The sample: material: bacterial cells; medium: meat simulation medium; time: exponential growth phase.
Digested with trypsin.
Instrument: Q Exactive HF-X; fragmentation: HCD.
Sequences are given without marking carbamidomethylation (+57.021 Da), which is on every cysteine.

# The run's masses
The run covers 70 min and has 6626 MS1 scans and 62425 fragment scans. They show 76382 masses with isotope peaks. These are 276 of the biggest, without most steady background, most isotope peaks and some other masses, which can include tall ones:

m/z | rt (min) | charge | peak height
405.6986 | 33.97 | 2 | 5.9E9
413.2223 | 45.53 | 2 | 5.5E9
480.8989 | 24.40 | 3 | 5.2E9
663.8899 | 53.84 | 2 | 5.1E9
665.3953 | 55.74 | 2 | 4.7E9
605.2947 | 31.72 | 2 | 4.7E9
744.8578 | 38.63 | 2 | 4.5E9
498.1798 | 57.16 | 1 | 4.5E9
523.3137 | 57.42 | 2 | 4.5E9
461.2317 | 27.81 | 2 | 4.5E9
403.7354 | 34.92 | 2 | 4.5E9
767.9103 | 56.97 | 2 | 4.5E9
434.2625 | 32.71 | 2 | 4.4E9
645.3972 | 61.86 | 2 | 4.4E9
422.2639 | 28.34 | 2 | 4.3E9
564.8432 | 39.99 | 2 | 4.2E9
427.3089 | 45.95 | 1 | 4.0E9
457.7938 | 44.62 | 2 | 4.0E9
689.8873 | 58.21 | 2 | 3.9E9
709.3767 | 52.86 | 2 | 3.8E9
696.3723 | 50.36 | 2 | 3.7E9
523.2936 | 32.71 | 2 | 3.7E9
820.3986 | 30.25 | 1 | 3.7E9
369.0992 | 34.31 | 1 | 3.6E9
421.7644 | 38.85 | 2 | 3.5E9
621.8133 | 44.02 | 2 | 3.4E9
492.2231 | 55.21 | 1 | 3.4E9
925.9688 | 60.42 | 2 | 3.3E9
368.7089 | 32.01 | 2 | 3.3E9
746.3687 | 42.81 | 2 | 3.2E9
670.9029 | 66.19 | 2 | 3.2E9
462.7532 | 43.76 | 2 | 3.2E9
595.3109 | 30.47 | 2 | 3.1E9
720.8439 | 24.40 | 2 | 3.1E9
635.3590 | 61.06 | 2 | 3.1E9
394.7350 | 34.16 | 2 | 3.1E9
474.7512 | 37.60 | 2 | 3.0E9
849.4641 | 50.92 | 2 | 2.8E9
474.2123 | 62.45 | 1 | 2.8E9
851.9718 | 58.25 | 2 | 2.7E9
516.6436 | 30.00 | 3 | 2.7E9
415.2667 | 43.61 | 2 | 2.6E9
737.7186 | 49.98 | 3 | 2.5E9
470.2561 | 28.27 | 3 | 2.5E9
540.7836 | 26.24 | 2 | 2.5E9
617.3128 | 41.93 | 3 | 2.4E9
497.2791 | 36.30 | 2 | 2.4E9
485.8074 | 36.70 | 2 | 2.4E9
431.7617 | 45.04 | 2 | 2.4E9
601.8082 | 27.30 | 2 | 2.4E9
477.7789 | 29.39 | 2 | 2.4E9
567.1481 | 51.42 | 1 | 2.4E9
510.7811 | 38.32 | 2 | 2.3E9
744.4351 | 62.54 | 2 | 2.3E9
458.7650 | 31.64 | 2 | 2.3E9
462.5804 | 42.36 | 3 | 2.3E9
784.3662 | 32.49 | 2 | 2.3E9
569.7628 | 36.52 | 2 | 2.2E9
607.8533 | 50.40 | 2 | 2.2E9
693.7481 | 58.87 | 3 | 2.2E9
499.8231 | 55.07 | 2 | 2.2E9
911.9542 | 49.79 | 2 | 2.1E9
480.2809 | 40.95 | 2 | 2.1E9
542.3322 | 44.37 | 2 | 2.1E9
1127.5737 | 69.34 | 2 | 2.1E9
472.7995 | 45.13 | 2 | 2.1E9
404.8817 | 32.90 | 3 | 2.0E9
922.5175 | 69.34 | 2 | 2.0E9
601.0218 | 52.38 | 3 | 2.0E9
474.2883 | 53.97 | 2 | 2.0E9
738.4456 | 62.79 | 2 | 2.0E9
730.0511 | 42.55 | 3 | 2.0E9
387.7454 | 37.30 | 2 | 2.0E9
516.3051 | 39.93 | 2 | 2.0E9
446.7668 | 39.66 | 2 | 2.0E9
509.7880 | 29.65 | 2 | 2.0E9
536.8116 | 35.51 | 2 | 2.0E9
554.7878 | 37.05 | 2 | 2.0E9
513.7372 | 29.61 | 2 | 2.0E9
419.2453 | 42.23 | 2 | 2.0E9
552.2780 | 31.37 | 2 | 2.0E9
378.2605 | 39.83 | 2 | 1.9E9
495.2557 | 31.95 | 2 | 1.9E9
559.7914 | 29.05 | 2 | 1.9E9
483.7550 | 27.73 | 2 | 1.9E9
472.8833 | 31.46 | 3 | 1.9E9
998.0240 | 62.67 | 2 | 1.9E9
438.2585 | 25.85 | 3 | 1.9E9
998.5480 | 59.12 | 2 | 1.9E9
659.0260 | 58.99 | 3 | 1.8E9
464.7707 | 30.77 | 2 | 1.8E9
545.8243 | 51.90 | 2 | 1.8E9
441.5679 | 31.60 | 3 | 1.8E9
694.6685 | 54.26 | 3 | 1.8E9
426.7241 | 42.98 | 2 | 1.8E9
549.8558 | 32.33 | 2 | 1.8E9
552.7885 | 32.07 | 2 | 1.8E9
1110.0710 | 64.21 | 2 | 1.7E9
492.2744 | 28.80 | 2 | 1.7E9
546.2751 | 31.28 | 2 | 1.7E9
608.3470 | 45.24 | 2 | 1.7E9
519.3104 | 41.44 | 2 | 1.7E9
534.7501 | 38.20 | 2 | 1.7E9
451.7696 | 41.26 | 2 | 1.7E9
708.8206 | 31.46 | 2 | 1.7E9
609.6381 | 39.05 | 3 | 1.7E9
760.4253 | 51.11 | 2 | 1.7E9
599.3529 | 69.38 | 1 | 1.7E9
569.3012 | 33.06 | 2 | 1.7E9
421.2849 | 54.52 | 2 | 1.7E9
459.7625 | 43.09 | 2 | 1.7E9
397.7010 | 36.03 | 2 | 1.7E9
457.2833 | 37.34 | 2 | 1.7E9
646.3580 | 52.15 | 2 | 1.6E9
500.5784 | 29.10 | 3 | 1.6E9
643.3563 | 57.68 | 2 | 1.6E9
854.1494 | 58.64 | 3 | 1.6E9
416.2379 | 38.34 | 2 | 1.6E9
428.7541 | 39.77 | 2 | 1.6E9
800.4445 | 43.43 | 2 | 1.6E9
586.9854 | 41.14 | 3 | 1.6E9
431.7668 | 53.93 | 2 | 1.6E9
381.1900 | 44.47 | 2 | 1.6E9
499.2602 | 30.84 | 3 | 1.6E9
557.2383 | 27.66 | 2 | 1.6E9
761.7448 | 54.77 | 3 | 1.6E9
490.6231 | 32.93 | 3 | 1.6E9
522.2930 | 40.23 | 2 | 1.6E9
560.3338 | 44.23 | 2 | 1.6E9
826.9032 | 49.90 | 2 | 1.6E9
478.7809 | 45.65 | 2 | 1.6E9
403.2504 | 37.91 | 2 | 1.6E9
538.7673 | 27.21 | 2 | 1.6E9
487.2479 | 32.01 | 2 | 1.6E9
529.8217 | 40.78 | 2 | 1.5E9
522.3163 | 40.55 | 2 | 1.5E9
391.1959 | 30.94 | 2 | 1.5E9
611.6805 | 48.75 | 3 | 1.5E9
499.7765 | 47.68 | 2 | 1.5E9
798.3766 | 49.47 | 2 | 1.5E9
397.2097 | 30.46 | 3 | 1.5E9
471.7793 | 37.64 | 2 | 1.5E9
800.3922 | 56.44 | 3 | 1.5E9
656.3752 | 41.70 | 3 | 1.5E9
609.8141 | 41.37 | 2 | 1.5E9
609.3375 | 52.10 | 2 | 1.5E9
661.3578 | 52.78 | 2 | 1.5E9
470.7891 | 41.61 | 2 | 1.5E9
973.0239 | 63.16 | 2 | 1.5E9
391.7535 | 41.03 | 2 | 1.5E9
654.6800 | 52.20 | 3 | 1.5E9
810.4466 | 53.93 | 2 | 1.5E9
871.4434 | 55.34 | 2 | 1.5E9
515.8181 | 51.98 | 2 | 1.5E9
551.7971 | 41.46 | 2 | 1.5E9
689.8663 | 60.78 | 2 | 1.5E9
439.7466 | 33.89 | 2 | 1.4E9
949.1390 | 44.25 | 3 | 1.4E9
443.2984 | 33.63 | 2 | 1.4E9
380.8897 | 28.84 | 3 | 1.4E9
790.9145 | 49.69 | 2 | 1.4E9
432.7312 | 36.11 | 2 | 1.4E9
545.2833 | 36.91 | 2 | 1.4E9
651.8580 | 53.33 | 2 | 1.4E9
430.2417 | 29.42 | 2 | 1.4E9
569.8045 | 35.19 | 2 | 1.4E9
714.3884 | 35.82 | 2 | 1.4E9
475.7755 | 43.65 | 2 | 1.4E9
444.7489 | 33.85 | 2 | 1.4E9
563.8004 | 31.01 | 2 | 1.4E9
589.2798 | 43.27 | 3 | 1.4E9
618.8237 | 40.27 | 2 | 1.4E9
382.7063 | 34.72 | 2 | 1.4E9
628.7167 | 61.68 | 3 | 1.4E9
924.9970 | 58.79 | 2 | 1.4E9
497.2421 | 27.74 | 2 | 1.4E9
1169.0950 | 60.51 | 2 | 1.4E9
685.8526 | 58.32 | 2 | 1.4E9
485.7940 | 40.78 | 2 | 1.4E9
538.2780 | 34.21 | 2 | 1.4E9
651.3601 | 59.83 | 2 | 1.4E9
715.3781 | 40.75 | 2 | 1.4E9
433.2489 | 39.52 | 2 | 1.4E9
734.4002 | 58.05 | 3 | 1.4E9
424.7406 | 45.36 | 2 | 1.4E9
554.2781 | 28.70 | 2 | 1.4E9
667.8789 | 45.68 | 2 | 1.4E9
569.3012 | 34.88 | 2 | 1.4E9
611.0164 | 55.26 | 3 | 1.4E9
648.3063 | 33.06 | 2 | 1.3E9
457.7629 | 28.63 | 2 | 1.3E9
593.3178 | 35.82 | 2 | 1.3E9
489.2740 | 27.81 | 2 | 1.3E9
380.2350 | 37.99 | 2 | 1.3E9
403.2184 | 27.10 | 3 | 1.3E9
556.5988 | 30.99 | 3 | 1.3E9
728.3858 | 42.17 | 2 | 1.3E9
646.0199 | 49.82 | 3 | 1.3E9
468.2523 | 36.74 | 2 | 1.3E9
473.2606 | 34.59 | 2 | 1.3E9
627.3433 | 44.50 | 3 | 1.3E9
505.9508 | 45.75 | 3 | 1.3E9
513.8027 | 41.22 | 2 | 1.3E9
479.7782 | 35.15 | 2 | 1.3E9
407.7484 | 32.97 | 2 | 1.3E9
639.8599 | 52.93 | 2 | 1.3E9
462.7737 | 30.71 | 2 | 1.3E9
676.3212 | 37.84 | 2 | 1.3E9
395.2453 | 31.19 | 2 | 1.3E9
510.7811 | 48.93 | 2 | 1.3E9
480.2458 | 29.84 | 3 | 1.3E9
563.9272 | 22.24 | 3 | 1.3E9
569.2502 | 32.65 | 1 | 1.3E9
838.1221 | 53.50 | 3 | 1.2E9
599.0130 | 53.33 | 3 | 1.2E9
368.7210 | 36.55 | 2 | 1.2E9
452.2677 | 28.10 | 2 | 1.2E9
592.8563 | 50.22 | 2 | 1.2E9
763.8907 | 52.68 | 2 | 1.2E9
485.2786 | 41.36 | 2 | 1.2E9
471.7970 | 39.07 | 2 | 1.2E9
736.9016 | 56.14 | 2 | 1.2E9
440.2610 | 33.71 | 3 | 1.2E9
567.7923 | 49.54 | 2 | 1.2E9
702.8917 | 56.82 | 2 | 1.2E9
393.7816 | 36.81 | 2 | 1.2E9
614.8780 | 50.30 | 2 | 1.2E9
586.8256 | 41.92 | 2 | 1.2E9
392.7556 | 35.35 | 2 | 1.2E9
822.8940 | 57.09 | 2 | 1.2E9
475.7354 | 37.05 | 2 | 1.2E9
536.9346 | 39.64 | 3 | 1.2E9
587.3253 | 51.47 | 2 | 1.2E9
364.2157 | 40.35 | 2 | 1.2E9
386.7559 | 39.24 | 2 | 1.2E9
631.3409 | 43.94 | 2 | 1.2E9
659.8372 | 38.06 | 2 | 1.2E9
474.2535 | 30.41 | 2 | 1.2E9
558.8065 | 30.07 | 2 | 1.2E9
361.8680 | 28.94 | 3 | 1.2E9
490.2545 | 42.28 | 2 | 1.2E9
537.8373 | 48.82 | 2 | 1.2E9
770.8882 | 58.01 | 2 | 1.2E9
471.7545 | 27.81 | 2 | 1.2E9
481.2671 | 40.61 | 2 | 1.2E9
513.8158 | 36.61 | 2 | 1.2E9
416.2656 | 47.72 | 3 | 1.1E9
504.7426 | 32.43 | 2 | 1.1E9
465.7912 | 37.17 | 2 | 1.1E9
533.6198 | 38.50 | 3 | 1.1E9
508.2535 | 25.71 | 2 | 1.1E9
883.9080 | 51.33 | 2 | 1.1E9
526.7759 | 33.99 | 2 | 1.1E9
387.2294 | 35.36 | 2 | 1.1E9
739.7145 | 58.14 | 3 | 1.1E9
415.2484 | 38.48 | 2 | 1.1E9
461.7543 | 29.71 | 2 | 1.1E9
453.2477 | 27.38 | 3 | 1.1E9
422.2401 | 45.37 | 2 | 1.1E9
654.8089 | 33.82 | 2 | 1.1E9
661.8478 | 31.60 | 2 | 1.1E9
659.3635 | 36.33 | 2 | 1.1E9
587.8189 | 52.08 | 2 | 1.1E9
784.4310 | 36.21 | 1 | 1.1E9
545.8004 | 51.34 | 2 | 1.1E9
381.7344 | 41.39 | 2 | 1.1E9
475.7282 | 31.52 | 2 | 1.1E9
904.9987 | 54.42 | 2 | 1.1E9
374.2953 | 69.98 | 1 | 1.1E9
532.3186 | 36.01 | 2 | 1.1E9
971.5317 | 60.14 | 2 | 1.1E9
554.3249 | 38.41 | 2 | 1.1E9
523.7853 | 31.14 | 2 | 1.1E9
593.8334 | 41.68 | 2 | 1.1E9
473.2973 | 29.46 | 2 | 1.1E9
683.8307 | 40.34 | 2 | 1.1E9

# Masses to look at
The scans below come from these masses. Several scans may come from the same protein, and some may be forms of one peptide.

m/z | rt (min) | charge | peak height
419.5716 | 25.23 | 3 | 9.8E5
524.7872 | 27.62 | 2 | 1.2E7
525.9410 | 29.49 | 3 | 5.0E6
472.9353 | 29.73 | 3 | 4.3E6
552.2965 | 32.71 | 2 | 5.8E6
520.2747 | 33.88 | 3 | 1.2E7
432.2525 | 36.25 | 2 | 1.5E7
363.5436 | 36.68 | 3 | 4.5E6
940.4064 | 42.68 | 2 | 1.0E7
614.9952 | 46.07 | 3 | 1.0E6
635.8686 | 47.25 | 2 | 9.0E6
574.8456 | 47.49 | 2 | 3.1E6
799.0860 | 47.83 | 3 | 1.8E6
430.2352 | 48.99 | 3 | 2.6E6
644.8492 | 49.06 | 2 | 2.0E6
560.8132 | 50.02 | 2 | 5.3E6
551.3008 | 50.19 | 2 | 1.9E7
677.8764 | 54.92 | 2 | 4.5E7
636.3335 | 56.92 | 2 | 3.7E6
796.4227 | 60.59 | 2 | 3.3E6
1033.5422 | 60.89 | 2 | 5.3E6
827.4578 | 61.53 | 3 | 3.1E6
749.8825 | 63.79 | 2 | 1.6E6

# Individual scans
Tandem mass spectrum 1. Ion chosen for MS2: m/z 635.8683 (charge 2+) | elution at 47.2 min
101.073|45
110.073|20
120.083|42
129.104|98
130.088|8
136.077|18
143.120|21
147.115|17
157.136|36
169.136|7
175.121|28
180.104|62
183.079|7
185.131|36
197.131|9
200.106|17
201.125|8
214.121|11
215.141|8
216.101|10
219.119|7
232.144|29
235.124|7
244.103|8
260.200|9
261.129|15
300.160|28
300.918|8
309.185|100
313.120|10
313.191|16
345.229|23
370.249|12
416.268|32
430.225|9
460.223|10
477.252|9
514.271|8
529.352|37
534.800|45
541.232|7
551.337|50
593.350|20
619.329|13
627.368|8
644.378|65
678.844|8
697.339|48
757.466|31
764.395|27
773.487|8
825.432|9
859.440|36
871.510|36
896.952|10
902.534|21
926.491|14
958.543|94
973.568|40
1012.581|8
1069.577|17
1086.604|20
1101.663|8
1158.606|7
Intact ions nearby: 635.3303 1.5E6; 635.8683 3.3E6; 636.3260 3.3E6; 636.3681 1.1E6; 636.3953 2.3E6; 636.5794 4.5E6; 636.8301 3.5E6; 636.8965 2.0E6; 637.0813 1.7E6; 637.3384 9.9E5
Peak annotations: 175.121 y1 +R | 232.144 y2 +G | 345.229 y3 +L | 416.268 y4 +A | 529.352 y5 +L | 644.378 y6 +D | 757.466 y7 +L | 871.510 y8 +N | 958.543 y9 +S | 1086.604 y10 +Q | 185.131 b2 +LA | 313.191 b3 +Q | 514.271 b5 +SN | 1069.577 y10-NH3 | 534.800 y10-H2O 2+ | 157.136 a2 | 300.160 internal DLA | 101.073 Imm-Q
Candidate peptides:
  LAQSNLDLALGR - 99%
From: Cyclic-di-AMP phosphodiesterase (RAK27_13895, A0AAW9K1N6)

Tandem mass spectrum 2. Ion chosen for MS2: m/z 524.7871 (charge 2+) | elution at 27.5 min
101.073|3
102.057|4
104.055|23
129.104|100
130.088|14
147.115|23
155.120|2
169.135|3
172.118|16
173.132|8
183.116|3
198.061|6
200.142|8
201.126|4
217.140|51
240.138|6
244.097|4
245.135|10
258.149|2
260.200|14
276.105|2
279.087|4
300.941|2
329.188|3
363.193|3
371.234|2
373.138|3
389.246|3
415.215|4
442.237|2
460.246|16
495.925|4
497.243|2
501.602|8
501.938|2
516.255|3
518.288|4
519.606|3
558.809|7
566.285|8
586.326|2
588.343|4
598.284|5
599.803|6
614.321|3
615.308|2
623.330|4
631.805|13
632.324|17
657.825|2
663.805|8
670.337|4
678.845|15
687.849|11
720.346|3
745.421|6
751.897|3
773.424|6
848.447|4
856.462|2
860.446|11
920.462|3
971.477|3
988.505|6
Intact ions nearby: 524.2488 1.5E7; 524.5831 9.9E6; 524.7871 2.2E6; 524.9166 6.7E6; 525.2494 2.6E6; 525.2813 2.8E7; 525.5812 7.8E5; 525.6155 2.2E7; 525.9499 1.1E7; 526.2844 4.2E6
Peak annotations: 147.115 y1 +K | 363.193 y3 +SE | 848.447 y7 | 201.126 b2 +SL | 130.088 y1-NH3 | 258.149 y2-H2O | 183.116 b2-H2O | 173.132 a2
Candidate peptides:
  SLDKIESEK - 80%
From: Cyclic-di-AMP phosphodiesterase (RAK27_13895, A0AAW9K1N6), if the peptide is right

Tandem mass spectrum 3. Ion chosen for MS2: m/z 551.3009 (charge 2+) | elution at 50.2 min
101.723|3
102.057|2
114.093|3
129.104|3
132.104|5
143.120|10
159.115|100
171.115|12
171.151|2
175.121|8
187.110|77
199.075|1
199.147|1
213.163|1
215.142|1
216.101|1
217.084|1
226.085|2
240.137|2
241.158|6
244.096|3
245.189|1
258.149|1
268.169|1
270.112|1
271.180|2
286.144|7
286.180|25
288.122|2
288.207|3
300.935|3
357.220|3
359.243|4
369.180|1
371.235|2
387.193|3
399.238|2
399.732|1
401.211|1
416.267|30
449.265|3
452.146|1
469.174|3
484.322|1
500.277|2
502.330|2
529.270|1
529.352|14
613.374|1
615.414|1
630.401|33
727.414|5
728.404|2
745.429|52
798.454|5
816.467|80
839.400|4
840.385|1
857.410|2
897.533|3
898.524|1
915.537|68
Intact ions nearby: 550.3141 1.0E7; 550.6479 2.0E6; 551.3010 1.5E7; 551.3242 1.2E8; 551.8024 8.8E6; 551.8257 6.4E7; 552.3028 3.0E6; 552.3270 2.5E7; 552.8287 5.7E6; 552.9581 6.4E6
Peak annotations: 132.104 y1 +I | 245.189 y2 +L | 502.330 y4 +KE | 615.414 y5 +L | 244.096 b2 +EN | 857.410 b7 | 114.093 y1-H2O | 484.322 y4-H2O | 226.085 b2-H2O | 469.174 b4-H2O | 839.400 b7-H2O | 840.385 b7-NH3 | 102.057 a1 | 216.101 a2
Candidate peptides:
  ENNELKELI - 90%
From: DUF975 family protein (RAK27_07350, A0AAW9JSH1)
Probable co-eluting peptide: SVVADTLGALR (2+, m/z 551.32): 175.121 y1 | 187.110 b2 | 286.180 b3 | 288.207 y2 | 357.220 b4 | 359.243 y3 | 416.267 y4 | 529.352 y5 | 630.401 y6 | 745.429 y7 | 816.467 y8 | 915.537 y9

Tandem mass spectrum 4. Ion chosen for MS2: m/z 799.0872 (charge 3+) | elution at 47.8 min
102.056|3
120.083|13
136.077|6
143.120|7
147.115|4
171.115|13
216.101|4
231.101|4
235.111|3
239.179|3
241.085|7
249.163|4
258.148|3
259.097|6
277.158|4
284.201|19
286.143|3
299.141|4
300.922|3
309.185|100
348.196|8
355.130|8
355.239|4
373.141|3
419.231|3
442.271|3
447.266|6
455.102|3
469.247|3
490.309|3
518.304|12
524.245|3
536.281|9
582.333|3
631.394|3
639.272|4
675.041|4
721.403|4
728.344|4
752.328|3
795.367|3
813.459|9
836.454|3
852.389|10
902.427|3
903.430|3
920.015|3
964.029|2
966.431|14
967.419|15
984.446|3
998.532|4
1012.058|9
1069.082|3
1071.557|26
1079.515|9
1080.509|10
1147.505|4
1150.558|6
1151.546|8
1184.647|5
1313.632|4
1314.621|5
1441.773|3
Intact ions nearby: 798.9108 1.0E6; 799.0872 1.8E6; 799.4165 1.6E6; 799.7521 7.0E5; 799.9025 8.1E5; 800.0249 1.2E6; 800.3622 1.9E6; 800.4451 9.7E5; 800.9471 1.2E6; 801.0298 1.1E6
Peak annotations: 147.115 y1 +K | 1071.557 y9 | 536.281 y9 2+ | 1184.647 y10 +I | 1441.773 y13 +SAV | 721.403 y13 2+ | 813.459 y15 2+ +AI | 920.015 y17 2+ +NV | 1012.058 y19 2+ +PS | 675.041 y19 3+ | 1069.082 y20 2+ +N | 259.097 b2 +EE | 373.141 b3 +N | 241.085 b2-H2O | 355.130 b3-H2O | 752.328 b7-H2O | 102.056 a1 | 231.101 a2 | 143.120 internal VA-CO | 171.115 internal VA | 258.148 internal SAV | 284.201 internal VAI | 299.141 internal NPS | 469.247 internal PSNVA | 582.333 internal PSNVAI
Candidate peptides:
  EENPSNVAISAVIPDNQIDKNK - 90%
From: DUF916 and DUF3324 domain-containing protein (RAK27_13030, A0AAW9K1H4)

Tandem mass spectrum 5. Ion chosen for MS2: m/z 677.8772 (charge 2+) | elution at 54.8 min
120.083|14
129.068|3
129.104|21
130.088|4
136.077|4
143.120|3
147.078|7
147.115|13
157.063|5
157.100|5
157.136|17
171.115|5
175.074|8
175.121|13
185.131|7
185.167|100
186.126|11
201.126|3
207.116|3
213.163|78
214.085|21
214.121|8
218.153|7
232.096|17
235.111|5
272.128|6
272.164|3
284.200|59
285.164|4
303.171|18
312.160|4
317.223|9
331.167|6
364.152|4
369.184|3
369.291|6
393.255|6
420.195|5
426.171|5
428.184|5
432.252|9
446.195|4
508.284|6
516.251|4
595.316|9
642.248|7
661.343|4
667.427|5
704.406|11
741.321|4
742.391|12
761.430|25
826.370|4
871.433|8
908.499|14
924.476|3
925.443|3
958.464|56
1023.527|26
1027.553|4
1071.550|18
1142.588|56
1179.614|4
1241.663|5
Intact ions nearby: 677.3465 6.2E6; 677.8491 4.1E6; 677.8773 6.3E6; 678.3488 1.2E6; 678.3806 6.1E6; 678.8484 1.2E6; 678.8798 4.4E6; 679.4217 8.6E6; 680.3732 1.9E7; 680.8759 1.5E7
Peak annotations: 147.115 y1 +K | 218.153 y2 +A | 317.223 y3 +V | 432.252 y4 +D | 595.316 y5 +Y | 742.391 y6 +F | 871.433 y7 +E | 958.464 y8 +S | 1071.550 y9 +I | 1142.588 y10 +A | 1241.663 y11 +V | 213.163 b2 +IV | 284.200 b3 +A | 129.104 y1-H2O | 130.088 y1-NH3 | 201.126 y2-NH3 | 185.167 a2 | 143.120 internal VA-CO | 157.136 internal AI-CO | 171.115 internal VA | 185.131 internal AI | 272.164 internal AIS | 364.152 internal SEF | 426.171 internal FYD | 120.083 Imm-F | 136.077 Imm-Y
Candidate peptides:
  IVAISEFYDVAK - 99%
From: DUF975 family protein (RAK27_07350, A0AAW9JSH1)
Probable co-eluting peptide: SSGVDFGPVDFVK (2+, m/z 677.35): 175.074 b2 | 232.096 b3 | 331.167 b4 | 393.255 y3 | 446.195 b5 | 508.284 y4 | 704.406 y6 | 761.430 y7 | 908.499 y8 | 1023.527 y9 | 1179.614 y11

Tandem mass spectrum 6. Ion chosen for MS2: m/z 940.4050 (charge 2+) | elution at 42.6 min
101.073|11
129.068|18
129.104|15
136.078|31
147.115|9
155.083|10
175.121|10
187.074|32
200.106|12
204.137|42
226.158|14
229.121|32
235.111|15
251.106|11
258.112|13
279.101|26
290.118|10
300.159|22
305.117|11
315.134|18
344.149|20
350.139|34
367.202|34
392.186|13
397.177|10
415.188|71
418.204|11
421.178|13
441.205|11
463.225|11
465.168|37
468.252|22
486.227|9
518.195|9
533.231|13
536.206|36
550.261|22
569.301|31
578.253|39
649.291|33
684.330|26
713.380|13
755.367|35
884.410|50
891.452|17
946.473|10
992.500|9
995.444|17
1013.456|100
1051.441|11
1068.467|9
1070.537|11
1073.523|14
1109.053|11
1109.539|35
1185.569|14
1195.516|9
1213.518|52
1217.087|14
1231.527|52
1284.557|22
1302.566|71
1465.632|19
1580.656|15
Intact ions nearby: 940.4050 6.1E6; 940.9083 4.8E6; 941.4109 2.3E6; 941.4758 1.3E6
Peak annotations: no assignments
Candidate peptides: no peptide assigned

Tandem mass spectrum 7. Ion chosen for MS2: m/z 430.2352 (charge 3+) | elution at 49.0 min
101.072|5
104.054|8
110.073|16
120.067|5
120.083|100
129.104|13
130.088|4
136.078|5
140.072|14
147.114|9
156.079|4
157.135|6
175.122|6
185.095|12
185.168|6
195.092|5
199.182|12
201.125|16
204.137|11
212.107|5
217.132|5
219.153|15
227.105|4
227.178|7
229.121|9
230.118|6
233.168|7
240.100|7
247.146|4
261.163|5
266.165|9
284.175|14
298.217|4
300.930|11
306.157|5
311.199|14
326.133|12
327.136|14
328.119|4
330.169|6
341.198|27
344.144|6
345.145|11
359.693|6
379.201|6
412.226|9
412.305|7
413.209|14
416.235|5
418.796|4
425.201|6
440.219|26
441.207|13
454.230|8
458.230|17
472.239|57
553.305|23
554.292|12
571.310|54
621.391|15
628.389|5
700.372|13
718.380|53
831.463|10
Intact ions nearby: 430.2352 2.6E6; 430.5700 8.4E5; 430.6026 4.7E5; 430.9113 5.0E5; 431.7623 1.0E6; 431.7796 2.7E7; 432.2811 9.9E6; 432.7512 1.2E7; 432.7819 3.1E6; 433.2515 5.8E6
Peak annotations: 147.114 y1 +K | 284.175 y2 +H | 341.198 y3 +G | 472.239 y4 +M | 359.693 y6 2+ +FV | 831.463 y7 +I | 416.235 y7 2+ | 230.118 b2 +QT | 345.145 b3 +D | 458.230 b4 +L | 571.310 b5 +I | 718.380 b6 +F | 129.104 y1-H2O | 130.088 y1-NH3 | 266.165 y2-H2O | 454.230 y4-H2O | 212.107 b2-H2O | 327.136 b3-H2O | 328.119 b3-NH3 | 440.219 b4-H2O | 441.207 b4-NH3 | 553.305 b5-H2O | 554.292 b5-NH3 | 700.372 b6-H2O | 101.072 a1 | 199.182 internal LI-CO | 201.125 internal DL-CO | 219.153 internal FV-CO | 227.178 internal LI | 229.121 internal DL | 233.168 internal IF-CO | 247.146 internal FV | 261.163 internal IF | 326.133 internal MGH | 330.169 internal TDL | 425.201 internal VMGH | 104.054 Imm-M | 110.073 Imm-H | 120.083 Imm-F
Candidate peptides:
  QTDLIFVMGHK - 99%
From: Cyclic-di-AMP phosphodiesterase (RAK27_13895, A0AAW9K1N6)

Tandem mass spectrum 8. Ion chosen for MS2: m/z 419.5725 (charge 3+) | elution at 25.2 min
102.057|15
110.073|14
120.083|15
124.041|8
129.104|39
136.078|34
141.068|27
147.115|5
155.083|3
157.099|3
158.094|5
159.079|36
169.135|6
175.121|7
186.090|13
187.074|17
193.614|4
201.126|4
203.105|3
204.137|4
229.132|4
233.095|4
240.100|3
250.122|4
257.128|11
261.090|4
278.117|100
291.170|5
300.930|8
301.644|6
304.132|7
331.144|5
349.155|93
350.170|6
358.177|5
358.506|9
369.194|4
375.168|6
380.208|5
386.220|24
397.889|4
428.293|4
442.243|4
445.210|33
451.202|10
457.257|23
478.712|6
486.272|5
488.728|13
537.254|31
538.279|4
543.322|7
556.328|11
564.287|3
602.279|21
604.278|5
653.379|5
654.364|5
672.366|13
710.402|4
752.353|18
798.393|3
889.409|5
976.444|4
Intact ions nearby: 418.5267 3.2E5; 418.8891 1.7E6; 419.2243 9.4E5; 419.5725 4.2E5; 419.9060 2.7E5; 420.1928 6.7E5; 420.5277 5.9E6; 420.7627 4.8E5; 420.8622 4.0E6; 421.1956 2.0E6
Peak annotations: no assignments
Candidate peptides: unassigned

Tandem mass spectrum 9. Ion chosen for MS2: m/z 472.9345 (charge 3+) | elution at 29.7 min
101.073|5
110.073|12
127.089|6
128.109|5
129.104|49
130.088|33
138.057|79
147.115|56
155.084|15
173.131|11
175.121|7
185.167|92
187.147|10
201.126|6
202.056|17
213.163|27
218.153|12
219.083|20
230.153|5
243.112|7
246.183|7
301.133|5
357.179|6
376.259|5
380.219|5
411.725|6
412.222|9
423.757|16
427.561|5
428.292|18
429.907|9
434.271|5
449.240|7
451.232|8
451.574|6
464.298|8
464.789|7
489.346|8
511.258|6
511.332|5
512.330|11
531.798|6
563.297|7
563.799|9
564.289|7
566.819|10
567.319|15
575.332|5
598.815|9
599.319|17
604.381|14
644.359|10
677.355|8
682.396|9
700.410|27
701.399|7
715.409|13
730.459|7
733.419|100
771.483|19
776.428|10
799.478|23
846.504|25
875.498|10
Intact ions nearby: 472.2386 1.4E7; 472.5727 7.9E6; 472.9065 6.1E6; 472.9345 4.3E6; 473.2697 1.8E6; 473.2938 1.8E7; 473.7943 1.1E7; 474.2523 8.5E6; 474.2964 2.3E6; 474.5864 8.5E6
Peak annotations: 175.121 y1 +R | 449.240 y3 +HH | 677.355 y5 +ID | 776.428 y6 +V | 875.498 y7 +V | 201.126 b2 +VT | 173.131 a2 | 101.073 Imm-Q | 110.073 Imm-H
Candidate peptides:
  VTNQVVVIDHHR - 90%
From: Cyclic-di-AMP phosphodiesterase (RAK27_13895, A0AAW9K1N6)

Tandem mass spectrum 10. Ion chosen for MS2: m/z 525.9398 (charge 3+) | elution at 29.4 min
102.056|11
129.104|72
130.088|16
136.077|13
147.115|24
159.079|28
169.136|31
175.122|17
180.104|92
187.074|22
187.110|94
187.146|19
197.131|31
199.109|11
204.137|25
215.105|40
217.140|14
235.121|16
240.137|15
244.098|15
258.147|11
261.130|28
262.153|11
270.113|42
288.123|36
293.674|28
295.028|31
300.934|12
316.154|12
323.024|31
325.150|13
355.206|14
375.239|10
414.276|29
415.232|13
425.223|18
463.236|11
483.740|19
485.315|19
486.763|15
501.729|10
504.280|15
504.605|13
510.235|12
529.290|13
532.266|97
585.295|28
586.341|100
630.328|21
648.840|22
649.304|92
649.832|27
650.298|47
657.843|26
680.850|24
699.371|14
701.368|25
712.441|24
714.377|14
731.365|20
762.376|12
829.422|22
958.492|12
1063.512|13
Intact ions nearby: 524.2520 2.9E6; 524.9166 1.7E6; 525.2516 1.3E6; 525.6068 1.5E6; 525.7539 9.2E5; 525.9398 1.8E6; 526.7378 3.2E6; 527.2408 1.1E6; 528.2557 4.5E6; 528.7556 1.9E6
Peak annotations: 175.122 y1 +R | 262.153 y2 +S | 375.239 y3 +I | 586.341 y5 +PN | 293.674 y5 2+ | 701.368 y6 +D | 415.232 y7 2+ +K | 958.492 y8 +E | 529.290 y9 2+ +V | 657.843 y11 2+ +QE | 731.365 y12 2+ +M[+15.9949] | 261.130 b2 +LM[+15.9949] | 585.295 y10-NH3 2+ | 648.840 y11-H2O 2+ | 197.131 b2-CH4SO | 102.056 Imm-E
Candidate peptides:
  LM[+15.9949]QEVEKDPNISR as its M+1 isotope - 99%
From: Cyclic-di-AMP phosphodiesterase (RAK27_13895, A0AAW9K1N6)

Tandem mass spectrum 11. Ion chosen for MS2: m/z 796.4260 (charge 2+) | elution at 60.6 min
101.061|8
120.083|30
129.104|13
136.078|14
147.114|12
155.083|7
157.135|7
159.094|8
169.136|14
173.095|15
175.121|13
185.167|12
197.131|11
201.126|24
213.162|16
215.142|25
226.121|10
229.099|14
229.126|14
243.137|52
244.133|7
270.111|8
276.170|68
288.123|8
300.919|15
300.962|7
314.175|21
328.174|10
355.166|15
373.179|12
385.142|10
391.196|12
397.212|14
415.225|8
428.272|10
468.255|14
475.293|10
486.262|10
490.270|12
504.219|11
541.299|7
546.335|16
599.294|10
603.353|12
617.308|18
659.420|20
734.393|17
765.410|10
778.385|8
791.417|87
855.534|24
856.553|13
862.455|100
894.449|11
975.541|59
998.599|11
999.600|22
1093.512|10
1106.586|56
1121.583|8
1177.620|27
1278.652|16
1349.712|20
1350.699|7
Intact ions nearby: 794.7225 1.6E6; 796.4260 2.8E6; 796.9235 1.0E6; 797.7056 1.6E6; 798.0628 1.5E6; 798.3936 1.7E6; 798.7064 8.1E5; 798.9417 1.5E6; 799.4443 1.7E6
Peak annotations: 175.121 y1 +R | 276.170 y2 +T | 391.196 y3 +D | 490.270 y4 +V | 603.353 y5 +I | 734.393 y6 +M | 791.417 y7 +G | 862.455 y8 +A | 975.541 y9 +L | 1106.586 y10 +M | 1177.620 y11 +A | 1349.712 y13 +AT | 243.137 b2 +IE | 314.175 b3 +A | 415.225 b4 +T | 486.262 b5 +A | 617.308 b6 +M | 397.212 b4-H2O | 468.255 b5-H2O | 599.294 b6-H2O | 215.142 a2 | 155.083 internal AT-H2O | 173.095 internal AT | 185.167 internal IV-CO | 213.162 internal IV | 226.121 internal ATA-H2O | 244.133 internal ATA | 373.179 internal EATA
Candidate peptides:
  IEATAMLAGMIVDTR - 99%
From: Cyclic-di-AMP phosphodiesterase (RAK27_13895, A0AAW9K1N6)

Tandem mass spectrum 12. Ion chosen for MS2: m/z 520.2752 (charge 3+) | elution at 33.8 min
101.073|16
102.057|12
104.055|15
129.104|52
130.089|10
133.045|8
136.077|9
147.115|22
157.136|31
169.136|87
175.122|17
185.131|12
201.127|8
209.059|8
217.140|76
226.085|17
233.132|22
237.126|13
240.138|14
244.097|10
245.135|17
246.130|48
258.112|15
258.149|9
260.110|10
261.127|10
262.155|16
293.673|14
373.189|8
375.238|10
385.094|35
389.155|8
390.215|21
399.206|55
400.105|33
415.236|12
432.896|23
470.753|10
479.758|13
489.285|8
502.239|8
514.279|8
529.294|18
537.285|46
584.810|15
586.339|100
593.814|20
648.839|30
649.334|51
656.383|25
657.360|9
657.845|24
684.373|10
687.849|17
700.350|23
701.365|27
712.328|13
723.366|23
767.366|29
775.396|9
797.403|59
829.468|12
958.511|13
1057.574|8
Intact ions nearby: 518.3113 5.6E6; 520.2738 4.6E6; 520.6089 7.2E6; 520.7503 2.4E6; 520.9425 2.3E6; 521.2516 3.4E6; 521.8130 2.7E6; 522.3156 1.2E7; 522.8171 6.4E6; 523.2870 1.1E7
Peak annotations: 175.122 y1 +R | 262.155 y2 +S | 375.238 y3 +I | 489.285 y4 +N | 586.339 y5 +P | 293.673 y5 2+ | 701.365 y6 +D | 829.468 y7 +K | 415.236 y7 2+ | 958.511 y8 +E | 479.758 y8 2+ | 1057.574 y9 +V | 529.294 y9 2+ | 593.814 y10 2+ +E | 657.845 y11 2+ +Q | 723.366 y12 2+ +M | 245.135 b2 +LM | 502.239 b4 +QE | 649.334 b11 2+ | 470.753 y8-H2O 2+ | 584.810 y10-H2O 2+ | 648.839 y11-H2O 2+ | 217.140 a2 | 201.127 internal IS | 240.138 internal EK-H2O | 258.112 internal QE | 258.149 internal EK | 260.110 internal MQ | 389.155 internal MQE | 101.073 Imm-Q | 102.057 Imm-E | 104.055 Imm-M
Candidate peptides:
  LMQEVEKDPNISR - 99%
From: Cyclic-di-AMP phosphodiesterase (RAK27_13895, A0AAW9K1N6)

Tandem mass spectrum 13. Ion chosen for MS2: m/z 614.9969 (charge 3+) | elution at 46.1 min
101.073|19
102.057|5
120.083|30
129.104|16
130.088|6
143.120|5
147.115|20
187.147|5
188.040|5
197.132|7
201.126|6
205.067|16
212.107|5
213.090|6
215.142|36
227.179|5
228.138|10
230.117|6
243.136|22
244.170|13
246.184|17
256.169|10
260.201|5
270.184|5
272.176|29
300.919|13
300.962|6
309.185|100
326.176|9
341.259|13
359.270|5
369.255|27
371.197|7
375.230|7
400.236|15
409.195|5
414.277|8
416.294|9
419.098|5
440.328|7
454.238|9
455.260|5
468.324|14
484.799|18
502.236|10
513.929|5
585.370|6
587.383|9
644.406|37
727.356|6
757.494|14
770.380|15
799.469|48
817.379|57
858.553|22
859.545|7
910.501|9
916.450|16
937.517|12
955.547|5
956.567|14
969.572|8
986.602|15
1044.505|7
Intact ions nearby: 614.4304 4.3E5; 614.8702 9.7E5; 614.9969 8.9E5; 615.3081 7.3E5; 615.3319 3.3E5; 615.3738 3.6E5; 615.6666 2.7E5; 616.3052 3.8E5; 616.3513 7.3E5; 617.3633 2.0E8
Peak annotations: 147.115 y1 +K | 375.230 y3 +LD | 587.383 y5 +LV | 799.469 y7 +PD | 400.236 y7 2+ | 502.236 b4 | 817.379 b7 +ISD | 409.195 b7 2+ | 916.450 b8 +V | 1044.505 b9 +Q | 129.104 y1-H2O | 130.088 y1-NH3 | 910.501 y8-NH3 | 455.260 y8-H2O 2+ | 326.176 internal PDL | 454.238 internal QPDL | 101.073 Imm-Q | 102.057 Imm-E
Candidate peptides:
  TREDISDVQPDLVLDK - 90%
From: DUF916 and DUF3324 domain-containing protein (RAK27_13030, A0AAW9K1H4)
Probable co-eluting peptide: LEQTIGEVVIK (2+, m/z 614.87): 243.136 b2 | 260.201 y2 | 359.270 y3 | 371.197 b3 | 644.406 y6 | 757.494 y7 | 986.602 y9

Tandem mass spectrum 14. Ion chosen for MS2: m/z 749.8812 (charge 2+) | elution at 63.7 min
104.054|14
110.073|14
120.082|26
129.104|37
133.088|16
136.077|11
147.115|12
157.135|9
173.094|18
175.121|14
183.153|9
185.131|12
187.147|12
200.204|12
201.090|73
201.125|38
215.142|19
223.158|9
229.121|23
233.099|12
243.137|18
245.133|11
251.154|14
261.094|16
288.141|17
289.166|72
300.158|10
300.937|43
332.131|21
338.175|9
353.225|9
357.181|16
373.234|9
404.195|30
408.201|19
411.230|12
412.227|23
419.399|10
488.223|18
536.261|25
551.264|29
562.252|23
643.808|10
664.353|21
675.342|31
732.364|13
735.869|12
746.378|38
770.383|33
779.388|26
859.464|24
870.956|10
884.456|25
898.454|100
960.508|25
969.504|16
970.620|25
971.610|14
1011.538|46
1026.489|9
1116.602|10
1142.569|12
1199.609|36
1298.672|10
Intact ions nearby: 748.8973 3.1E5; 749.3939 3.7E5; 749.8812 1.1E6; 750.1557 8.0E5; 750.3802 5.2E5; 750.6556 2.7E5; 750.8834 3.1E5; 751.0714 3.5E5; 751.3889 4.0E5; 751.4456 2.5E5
Peak annotations: 175.121 y1 +R | 289.166 y3 +GG | 404.195 y4 +N[+0.9840] | 551.264 y5 +F | 664.353 y6 +I | 898.454 y8 +FS | 1011.538 y9 +I | 1199.609 y11 +GM | 1298.672 y12 +V | 201.090 b2 +AE | 300.158 b3 +V | 357.181 b4 +G | 488.223 b5 +M | 173.094 a2 | 288.141 internal VGM | 104.054 Imm-M | 120.082 Imm-F
Candidate peptides:
  AEVGMIFSIFN[+0.9840]GGR - 99%
From: DUF975 family protein (RAK27_07350, A0AAW9JSH1)

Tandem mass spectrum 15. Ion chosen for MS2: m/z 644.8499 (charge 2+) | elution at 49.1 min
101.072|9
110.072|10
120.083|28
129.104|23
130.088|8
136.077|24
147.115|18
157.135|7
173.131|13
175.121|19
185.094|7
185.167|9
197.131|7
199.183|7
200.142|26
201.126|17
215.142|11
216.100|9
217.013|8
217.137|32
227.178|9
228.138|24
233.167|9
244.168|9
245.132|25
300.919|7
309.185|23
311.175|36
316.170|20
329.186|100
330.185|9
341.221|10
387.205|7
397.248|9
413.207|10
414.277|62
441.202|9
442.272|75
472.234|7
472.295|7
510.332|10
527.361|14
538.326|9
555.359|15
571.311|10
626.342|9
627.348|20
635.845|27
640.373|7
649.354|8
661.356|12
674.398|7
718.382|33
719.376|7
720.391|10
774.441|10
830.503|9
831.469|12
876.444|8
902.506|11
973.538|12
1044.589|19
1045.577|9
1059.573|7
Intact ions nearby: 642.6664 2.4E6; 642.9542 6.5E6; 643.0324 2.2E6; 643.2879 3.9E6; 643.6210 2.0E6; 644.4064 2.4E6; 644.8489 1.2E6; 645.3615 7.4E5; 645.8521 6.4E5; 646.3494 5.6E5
Same neutral mass as scan 7, at another charge and at about the same time. The peaks in common include scan 7's b5, b6, y1, y4 and y7.
Peak annotations: 147.115 y1 +K | 472.234 y4 +MGH | 831.469 y7 +IFV | 1059.573 y9 +DL | 571.311 b5 | 718.382 b6 +F | 129.104 y1-H2O | 130.088 y1-NH3 | 441.202 b4-NH3 | 101.072 a1 | 635.845 precursor-H2O 2+ | 110.072 Imm-H | 120.083 Imm-F
Candidate peptides:
  QTDLIFVMGHK - 99%
From: Cyclic-di-AMP phosphodiesterase (RAK27_13895, A0AAW9K1N6)

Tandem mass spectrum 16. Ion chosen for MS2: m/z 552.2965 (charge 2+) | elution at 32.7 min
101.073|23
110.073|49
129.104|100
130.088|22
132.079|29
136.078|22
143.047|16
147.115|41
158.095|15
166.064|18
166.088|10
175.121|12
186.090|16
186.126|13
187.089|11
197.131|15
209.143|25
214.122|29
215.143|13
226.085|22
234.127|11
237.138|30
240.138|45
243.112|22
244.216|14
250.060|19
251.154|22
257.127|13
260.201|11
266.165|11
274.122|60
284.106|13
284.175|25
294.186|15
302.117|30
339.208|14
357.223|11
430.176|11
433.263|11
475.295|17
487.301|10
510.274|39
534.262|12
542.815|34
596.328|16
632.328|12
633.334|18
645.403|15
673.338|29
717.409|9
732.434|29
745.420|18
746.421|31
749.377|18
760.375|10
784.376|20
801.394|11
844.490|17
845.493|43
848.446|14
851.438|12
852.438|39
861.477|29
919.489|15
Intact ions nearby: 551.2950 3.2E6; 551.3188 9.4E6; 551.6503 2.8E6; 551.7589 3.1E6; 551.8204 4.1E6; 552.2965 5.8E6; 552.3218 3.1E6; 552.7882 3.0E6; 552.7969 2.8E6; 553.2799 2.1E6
Peak annotations: 147.115 y1 +K | 260.201 y2 +I | 475.295 y4 +TN | 645.403 y6 +GL | 732.434 y7 +S | 861.477 y8 +E | 243.112 b2 +NQ | 129.104 y1-H2O | 130.088 y1-NH3 | 357.223 y3-NH3 | 226.085 b2-NH3 | 101.073 Imm-Q
Candidate peptides:
  NQESGLTNIK - 90%
From: Cyclic-di-AMP phosphodiesterase (RAK27_13895, A0AAW9K1N6)

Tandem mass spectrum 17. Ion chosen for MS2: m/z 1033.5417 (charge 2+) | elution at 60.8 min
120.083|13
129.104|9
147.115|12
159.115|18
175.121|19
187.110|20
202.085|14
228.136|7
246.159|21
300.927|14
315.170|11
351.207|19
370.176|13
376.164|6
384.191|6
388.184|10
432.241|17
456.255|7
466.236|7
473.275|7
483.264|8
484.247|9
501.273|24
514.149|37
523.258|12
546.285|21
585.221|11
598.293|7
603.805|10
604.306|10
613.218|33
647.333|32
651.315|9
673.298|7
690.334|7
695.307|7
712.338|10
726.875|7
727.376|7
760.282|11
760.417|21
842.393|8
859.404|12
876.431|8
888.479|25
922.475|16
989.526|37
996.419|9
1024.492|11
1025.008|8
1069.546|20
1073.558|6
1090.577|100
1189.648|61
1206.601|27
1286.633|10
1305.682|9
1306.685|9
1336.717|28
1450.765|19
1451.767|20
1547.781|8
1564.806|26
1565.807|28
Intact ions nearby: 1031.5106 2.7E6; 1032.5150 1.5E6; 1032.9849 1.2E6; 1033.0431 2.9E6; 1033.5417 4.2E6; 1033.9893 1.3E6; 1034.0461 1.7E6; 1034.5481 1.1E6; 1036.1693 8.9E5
Peak annotations: 175.121 y1 +R | 246.159 y2 +A | 432.241 y3 +W | 546.285 y4 +N | 647.333 y5 +T | 760.417 y6 +L | 888.479 y7 +Q | 989.526 y8 +T | 1090.577 y9 +T | 1189.648 y10 +V | 1336.717 y11 +F | 1450.765 y12 +N | 1564.806 y13 +N | 187.110 b2 +SV | 388.184 b4 +SN | 501.273 b5 +L | 876.431 b8 +NNF | 1073.558 y9-NH3 | 1547.781 y13-NH3 | 370.176 b4-H2O | 483.264 b5-H2O | 484.247 b5-NH3 | 598.293 b6-NH3 | 712.338 b7-NH3 | 859.404 b8-NH3 | 159.115 a2 | 473.275 a5 | 202.085 internal SN | 228.136 internal NL | 315.170 internal SNL | 376.164 internal NNF | 120.083 Imm-F | 1451.767 y12 iso1 | 1565.807 y13 iso1
Candidate peptides:
  SVSNLNNFVTTQLTNWAR as its M+1 isotope - 99%
From: Cyclic-di-AMP phosphodiesterase (RAK27_13895, A0AAW9K1N6)

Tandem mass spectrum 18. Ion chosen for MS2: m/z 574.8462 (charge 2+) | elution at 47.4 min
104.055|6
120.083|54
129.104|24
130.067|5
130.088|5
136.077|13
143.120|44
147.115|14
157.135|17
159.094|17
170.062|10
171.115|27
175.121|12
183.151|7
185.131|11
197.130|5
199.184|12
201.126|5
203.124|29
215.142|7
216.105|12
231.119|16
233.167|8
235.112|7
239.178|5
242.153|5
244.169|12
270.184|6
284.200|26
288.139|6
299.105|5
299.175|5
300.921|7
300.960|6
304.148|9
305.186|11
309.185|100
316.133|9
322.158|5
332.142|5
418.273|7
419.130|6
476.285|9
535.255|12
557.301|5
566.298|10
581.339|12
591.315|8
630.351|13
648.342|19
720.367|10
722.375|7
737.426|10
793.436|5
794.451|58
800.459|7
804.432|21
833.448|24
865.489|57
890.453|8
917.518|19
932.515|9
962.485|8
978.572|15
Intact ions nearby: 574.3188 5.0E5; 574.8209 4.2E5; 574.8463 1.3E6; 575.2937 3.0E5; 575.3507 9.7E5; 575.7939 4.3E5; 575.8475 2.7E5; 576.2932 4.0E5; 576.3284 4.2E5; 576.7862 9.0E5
Peak annotations: 147.115 y1 +K | 305.186 y3 +SA | 418.273 y4 +L | 581.339 y5 +Y | 737.426 y7 +GV | 794.451 y8 +G | 865.489 y9 +A | 978.572 y10 +I | 171.115 b2 +GI | 284.200 b3 +I | 129.104 y1-H2O | 130.088 y1-NH3 | 201.126 y2-NH3 | 143.120 a2 | 242.153 internal IAG | 299.175 internal IAGG | 136.077 Imm-Y
Candidate peptides:
  GIIAGGVYLSAK - 99%
From: DUF916 and DUF3324 domain-containing protein (RAK27_13030, A0AAW9K1H4)
Probable co-eluting peptide: MVIGVIGDTSR (2+, m/z 574.32): 175.121 y1 | 231.119 b2 | 535.255 y5 | 648.342 y6 | 804.432 y8 | 917.518 y9

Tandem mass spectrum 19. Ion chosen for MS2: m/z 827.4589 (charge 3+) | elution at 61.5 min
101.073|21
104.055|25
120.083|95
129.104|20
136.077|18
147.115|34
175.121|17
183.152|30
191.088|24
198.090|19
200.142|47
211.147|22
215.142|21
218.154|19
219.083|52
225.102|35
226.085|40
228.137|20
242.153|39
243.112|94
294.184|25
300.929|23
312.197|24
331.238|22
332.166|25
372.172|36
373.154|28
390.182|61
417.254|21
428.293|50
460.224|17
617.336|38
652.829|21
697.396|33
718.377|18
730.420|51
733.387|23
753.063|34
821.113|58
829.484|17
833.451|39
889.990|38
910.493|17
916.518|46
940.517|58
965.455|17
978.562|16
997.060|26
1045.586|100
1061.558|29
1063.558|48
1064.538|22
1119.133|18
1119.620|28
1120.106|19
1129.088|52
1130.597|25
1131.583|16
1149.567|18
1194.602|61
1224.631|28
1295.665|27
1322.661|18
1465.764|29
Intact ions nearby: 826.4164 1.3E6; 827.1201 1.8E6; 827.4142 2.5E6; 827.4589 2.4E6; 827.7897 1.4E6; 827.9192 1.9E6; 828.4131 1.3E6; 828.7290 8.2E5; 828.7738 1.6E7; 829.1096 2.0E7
Peak annotations: 147.115 y1 +K | 218.154 y2 +A | 331.238 y3 +L | 1061.558 y10 | 1224.631 y11 +Y | 1295.665 y12 +A | 1465.764 y14 +GL | 733.387 y14 2+ | 833.451 y16 2+ +SI | 889.990 y17 2+ +L | 940.517 y18 2+ +T | 997.060 y19 2+ +L | 1045.586 y20 2+ +P | 697.396 y20 3+ | 1119.133 y21 2+ +F | 243.112 b2 +QN | 390.182 b3 +F | 129.104 y1-H2O | 200.142 y2-H2O | 225.102 b2-H2O | 226.085 b2-NH3 | 372.172 b3-H2O | 373.154 b3-NH3 | 101.073 a1 | 821.113 precursor-H2O 3+ | 183.152 internal PL-CO | 211.147 internal PL | 215.142 internal LT | 242.153 internal GLA | 294.184 internal PLT-H2O | 312.197 internal PLT | 120.083 Imm-F | 136.077 Imm-Y
Candidate peptides:
  QNFPLTLSIGLAYGDKDLSDLAK as its M+1 isotope - 99%
From: Cyclic-di-AMP phosphodiesterase (RAK27_13895, A0AAW9K1N6)

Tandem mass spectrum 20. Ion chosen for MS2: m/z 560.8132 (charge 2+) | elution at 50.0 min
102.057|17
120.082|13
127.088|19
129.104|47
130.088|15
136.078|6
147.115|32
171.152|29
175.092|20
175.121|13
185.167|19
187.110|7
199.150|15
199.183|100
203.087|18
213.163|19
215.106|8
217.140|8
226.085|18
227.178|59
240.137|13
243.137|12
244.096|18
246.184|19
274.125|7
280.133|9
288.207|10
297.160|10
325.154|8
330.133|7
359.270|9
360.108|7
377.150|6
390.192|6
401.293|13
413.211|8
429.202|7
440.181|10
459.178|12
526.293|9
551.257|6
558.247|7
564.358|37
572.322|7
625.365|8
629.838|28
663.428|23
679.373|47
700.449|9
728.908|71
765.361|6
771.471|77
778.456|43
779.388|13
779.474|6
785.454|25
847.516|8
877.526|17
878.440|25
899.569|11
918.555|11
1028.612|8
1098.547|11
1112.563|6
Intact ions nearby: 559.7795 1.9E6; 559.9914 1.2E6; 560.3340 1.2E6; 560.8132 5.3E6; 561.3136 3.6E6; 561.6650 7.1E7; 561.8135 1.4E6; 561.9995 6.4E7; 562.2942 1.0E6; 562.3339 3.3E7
Peak annotations: 175.121 y1 +R | 288.207 y2 +L | 401.293 y3 +L | 564.358 y4 +Y | 663.428 y5 +V | 778.456 y6 +D | 877.526 y7 +V | 244.096 b2 +EN | 226.085 b2-H2O | 325.154 b3-H2O | 440.181 b4-H2O | 102.057 a1 | 136.078 Imm-Y
Candidate peptides:
  ENVDVYLLR - 99%
From: Cyclic-di-AMP phosphodiesterase (RAK27_13895, A0AAW9K1N6)
Probable co-eluting peptide: ILVVDDEKPISDIVK (3+, m/z 561.66): 147.115 y1 | 227.178 b2 | 246.184 y2 | 359.270 y3 | 771.471 y7 | 899.569 y8 | 1028.612 y9

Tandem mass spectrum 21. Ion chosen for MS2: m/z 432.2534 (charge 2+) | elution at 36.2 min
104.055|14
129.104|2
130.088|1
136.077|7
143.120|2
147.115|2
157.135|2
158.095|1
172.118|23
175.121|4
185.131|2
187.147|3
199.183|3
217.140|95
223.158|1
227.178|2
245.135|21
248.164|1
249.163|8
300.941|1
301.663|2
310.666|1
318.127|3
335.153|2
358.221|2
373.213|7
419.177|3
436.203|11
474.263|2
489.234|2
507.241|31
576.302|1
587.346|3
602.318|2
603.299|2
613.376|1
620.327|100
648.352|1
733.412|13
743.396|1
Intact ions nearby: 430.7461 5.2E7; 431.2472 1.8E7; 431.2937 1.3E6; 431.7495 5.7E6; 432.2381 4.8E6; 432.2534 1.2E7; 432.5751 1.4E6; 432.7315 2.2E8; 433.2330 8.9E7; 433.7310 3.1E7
Peak annotations: 147.115 y1 +K | 373.213 y3 +PE | 474.263 y4 +T | 587.346 y5 +I | 130.088 y1-NH3 | 249.163 a2 | 136.077 Imm-Y
Candidate peptides:
  YIITPEK - 90%
From: Cyclic-di-AMP phosphodiesterase (RAK27_13895, A0AAW9K1N6)

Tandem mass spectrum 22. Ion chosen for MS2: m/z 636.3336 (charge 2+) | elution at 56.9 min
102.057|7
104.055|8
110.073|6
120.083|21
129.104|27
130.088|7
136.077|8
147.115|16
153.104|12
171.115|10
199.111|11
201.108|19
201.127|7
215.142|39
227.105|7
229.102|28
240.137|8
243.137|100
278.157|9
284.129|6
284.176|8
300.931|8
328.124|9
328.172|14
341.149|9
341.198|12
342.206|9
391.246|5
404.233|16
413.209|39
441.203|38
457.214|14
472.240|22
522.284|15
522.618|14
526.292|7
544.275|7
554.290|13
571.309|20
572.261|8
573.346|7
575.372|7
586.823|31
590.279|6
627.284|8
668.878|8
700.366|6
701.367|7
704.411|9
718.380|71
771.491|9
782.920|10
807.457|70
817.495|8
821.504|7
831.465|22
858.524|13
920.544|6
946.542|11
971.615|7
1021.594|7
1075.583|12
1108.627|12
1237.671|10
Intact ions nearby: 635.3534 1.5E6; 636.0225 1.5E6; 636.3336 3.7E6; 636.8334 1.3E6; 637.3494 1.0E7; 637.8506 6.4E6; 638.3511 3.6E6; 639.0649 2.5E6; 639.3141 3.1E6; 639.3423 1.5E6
Against scan 7, this peptide measures about 17.03 Da lighter. Shared peaks include scan 7's y1, y2, y3, y4 and y7. Shifted by that mass: that scan's b4 to 441.203, b5 to 554.290.
Peak annotations: 147.115 y1 +K | 284.176 y2 +H | 341.198 y3 +G | 472.240 y4 +M | 571.309 y5 +V | 718.380 y6 +F | 831.465 y7 +I | 441.203 b4 | 554.290 b5 +I | 129.104 y1-H2O | 130.088 y1-NH3 | 413.209 a4 | 526.292 a5 | 342.206 internal DLI | 104.055 Imm-M | 110.073 Imm-H | 120.083 Imm-F
Candidate peptides:
  [-17.0265]-QTDLIFVMGHK - 99%
From: Cyclic-di-AMP phosphodiesterase (RAK27_13895, A0AAW9K1N6)

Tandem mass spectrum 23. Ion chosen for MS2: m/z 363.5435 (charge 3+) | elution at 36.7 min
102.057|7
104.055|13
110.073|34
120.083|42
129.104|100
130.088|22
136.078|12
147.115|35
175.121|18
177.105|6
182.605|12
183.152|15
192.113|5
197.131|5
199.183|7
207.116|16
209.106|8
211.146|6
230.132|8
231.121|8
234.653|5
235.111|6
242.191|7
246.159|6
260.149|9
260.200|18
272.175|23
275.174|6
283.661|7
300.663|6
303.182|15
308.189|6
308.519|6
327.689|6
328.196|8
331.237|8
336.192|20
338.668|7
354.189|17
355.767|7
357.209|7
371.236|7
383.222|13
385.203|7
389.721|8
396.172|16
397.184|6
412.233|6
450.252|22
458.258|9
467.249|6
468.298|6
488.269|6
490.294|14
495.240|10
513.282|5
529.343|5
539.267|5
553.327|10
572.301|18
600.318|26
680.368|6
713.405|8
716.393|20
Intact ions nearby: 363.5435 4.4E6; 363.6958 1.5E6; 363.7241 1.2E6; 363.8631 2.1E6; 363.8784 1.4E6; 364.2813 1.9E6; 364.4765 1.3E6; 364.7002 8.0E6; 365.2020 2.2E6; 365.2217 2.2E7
Peak annotations: 147.115 y1 +K | 260.200 y2 +I | 490.294 y4 +TE | 716.393 y6 +PE | 488.269 y8 2+ +KM | 242.191 b2 +IK | 129.104 y1-H2O | 130.088 y1-NH3 | 371.236 y3-H2O | 102.057 Imm-E | 104.055 Imm-M
Candidate peptides:
  IKMPETEIK - 99%
From: DUF916 and DUF3324 domain-containing protein (RAK27_13030, A0AAW9K1H4)
Probable co-eluting peptide: VKLTSPIISTHAGK (4+, m/z 363.73): 275.174 y3 | 412.233 y4 | 513.282 y5 | 529.343 b5 | 600.318 y6 | 713.405 y7

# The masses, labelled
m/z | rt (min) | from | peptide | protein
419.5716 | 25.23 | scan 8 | unassigned | -
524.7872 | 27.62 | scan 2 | SLDKIESEK (uncertain) | Cyclic-di-AMP phosphodiesterase (A0AAW9K1N6), if the peptide is right
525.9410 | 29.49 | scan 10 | LM[+15.9949]QEVEKDPNISR as its M+1 isotope | Cyclic-di-AMP phosphodiesterase (A0AAW9K1N6)
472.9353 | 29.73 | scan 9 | VTNQVVVIDHHR | Cyclic-di-AMP phosphodiesterase (A0AAW9K1N6)
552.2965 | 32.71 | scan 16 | NQESGLTNIK | Cyclic-di-AMP phosphodiesterase (A0AAW9K1N6)
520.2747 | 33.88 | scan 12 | LMQEVEKDPNISR | Cyclic-di-AMP phosphodiesterase (A0AAW9K1N6)
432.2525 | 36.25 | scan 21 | YIITPEK | Cyclic-di-AMP phosphodiesterase (A0AAW9K1N6)
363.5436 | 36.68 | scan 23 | IKMPETEIK | DUF916 and DUF3324 domain-containing protein (A0AAW9K1H4)
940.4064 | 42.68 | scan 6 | unassigned | -
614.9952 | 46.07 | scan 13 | TREDISDVQPDLVLDK | DUF916 and DUF3324 domain-containing protein (A0AAW9K1H4)
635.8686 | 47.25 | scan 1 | LAQSNLDLALGR | Cyclic-di-AMP phosphodiesterase (A0AAW9K1N6)
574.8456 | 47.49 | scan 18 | GIIAGGVYLSAK | DUF916 and DUF3324 domain-containing protein (A0AAW9K1H4)
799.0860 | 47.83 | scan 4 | EENPSNVAISAVIPDNQIDKNK | DUF916 and DUF3324 domain-containing protein (A0AAW9K1H4)
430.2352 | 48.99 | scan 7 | QTDLIFVMGHK | Cyclic-di-AMP phosphodiesterase (A0AAW9K1N6)
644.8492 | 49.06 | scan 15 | QTDLIFVMGHK | Cyclic-di-AMP phosphodiesterase (A0AAW9K1N6)
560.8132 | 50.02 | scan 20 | ENVDVYLLR | Cyclic-di-AMP phosphodiesterase (A0AAW9K1N6)
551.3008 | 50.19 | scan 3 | ENNELKELI | DUF975 family protein (A0AAW9JSH1)
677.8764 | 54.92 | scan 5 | IVAISEFYDVAK | DUF975 family protein (A0AAW9JSH1)
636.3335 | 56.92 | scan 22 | [-17.0265]-QTDLIFVMGHK | Cyclic-di-AMP phosphodiesterase (A0AAW9K1N6)
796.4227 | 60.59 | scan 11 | IEATAMLAGMIVDTR | Cyclic-di-AMP phosphodiesterase (A0AAW9K1N6)
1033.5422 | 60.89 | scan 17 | SVSNLNNFVTTQLTNWAR as its M+1 isotope | Cyclic-di-AMP phosphodiesterase (A0AAW9K1N6)
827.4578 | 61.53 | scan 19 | QNFPLTLSIGLAYGDKDLSDLAK as its M+1 isotope | Cyclic-di-AMP phosphodiesterase (A0AAW9K1N6)
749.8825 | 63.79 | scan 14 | AEVGMIFSIFN[+0.9840]GGR | DUF975 family protein (A0AAW9JSH1)

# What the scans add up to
- Scans 1, 7, 9, 10, 11, 12, 15, 16, 17, 19, 20, 21 and 22: 10 peptides of Cyclic-di-AMP phosphodiesterase (RAK27_13895, A0AAW9K1N6). These scans cover residues 140-149, 207-224, 268-302, 347-357, 397-416, 446-457, 499-513 and 546-554 of its 667 residues. Scan 2 may belong here too.
- Scans 3, 5 and 14: 3 peptides of DUF975 family protein (RAK27_07350, A0AAW9JSH1). These scans cover residues 79-92 and 235-255 of its 255 residues.
- Scans 4, 13, 18 and 23: 4 peptides of DUF916 and DUF3324 domain-containing protein (RAK27_13030, A0AAW9K1H4). These scans cover residues 28-49, 134-154 and 183-198 of its 378 residues.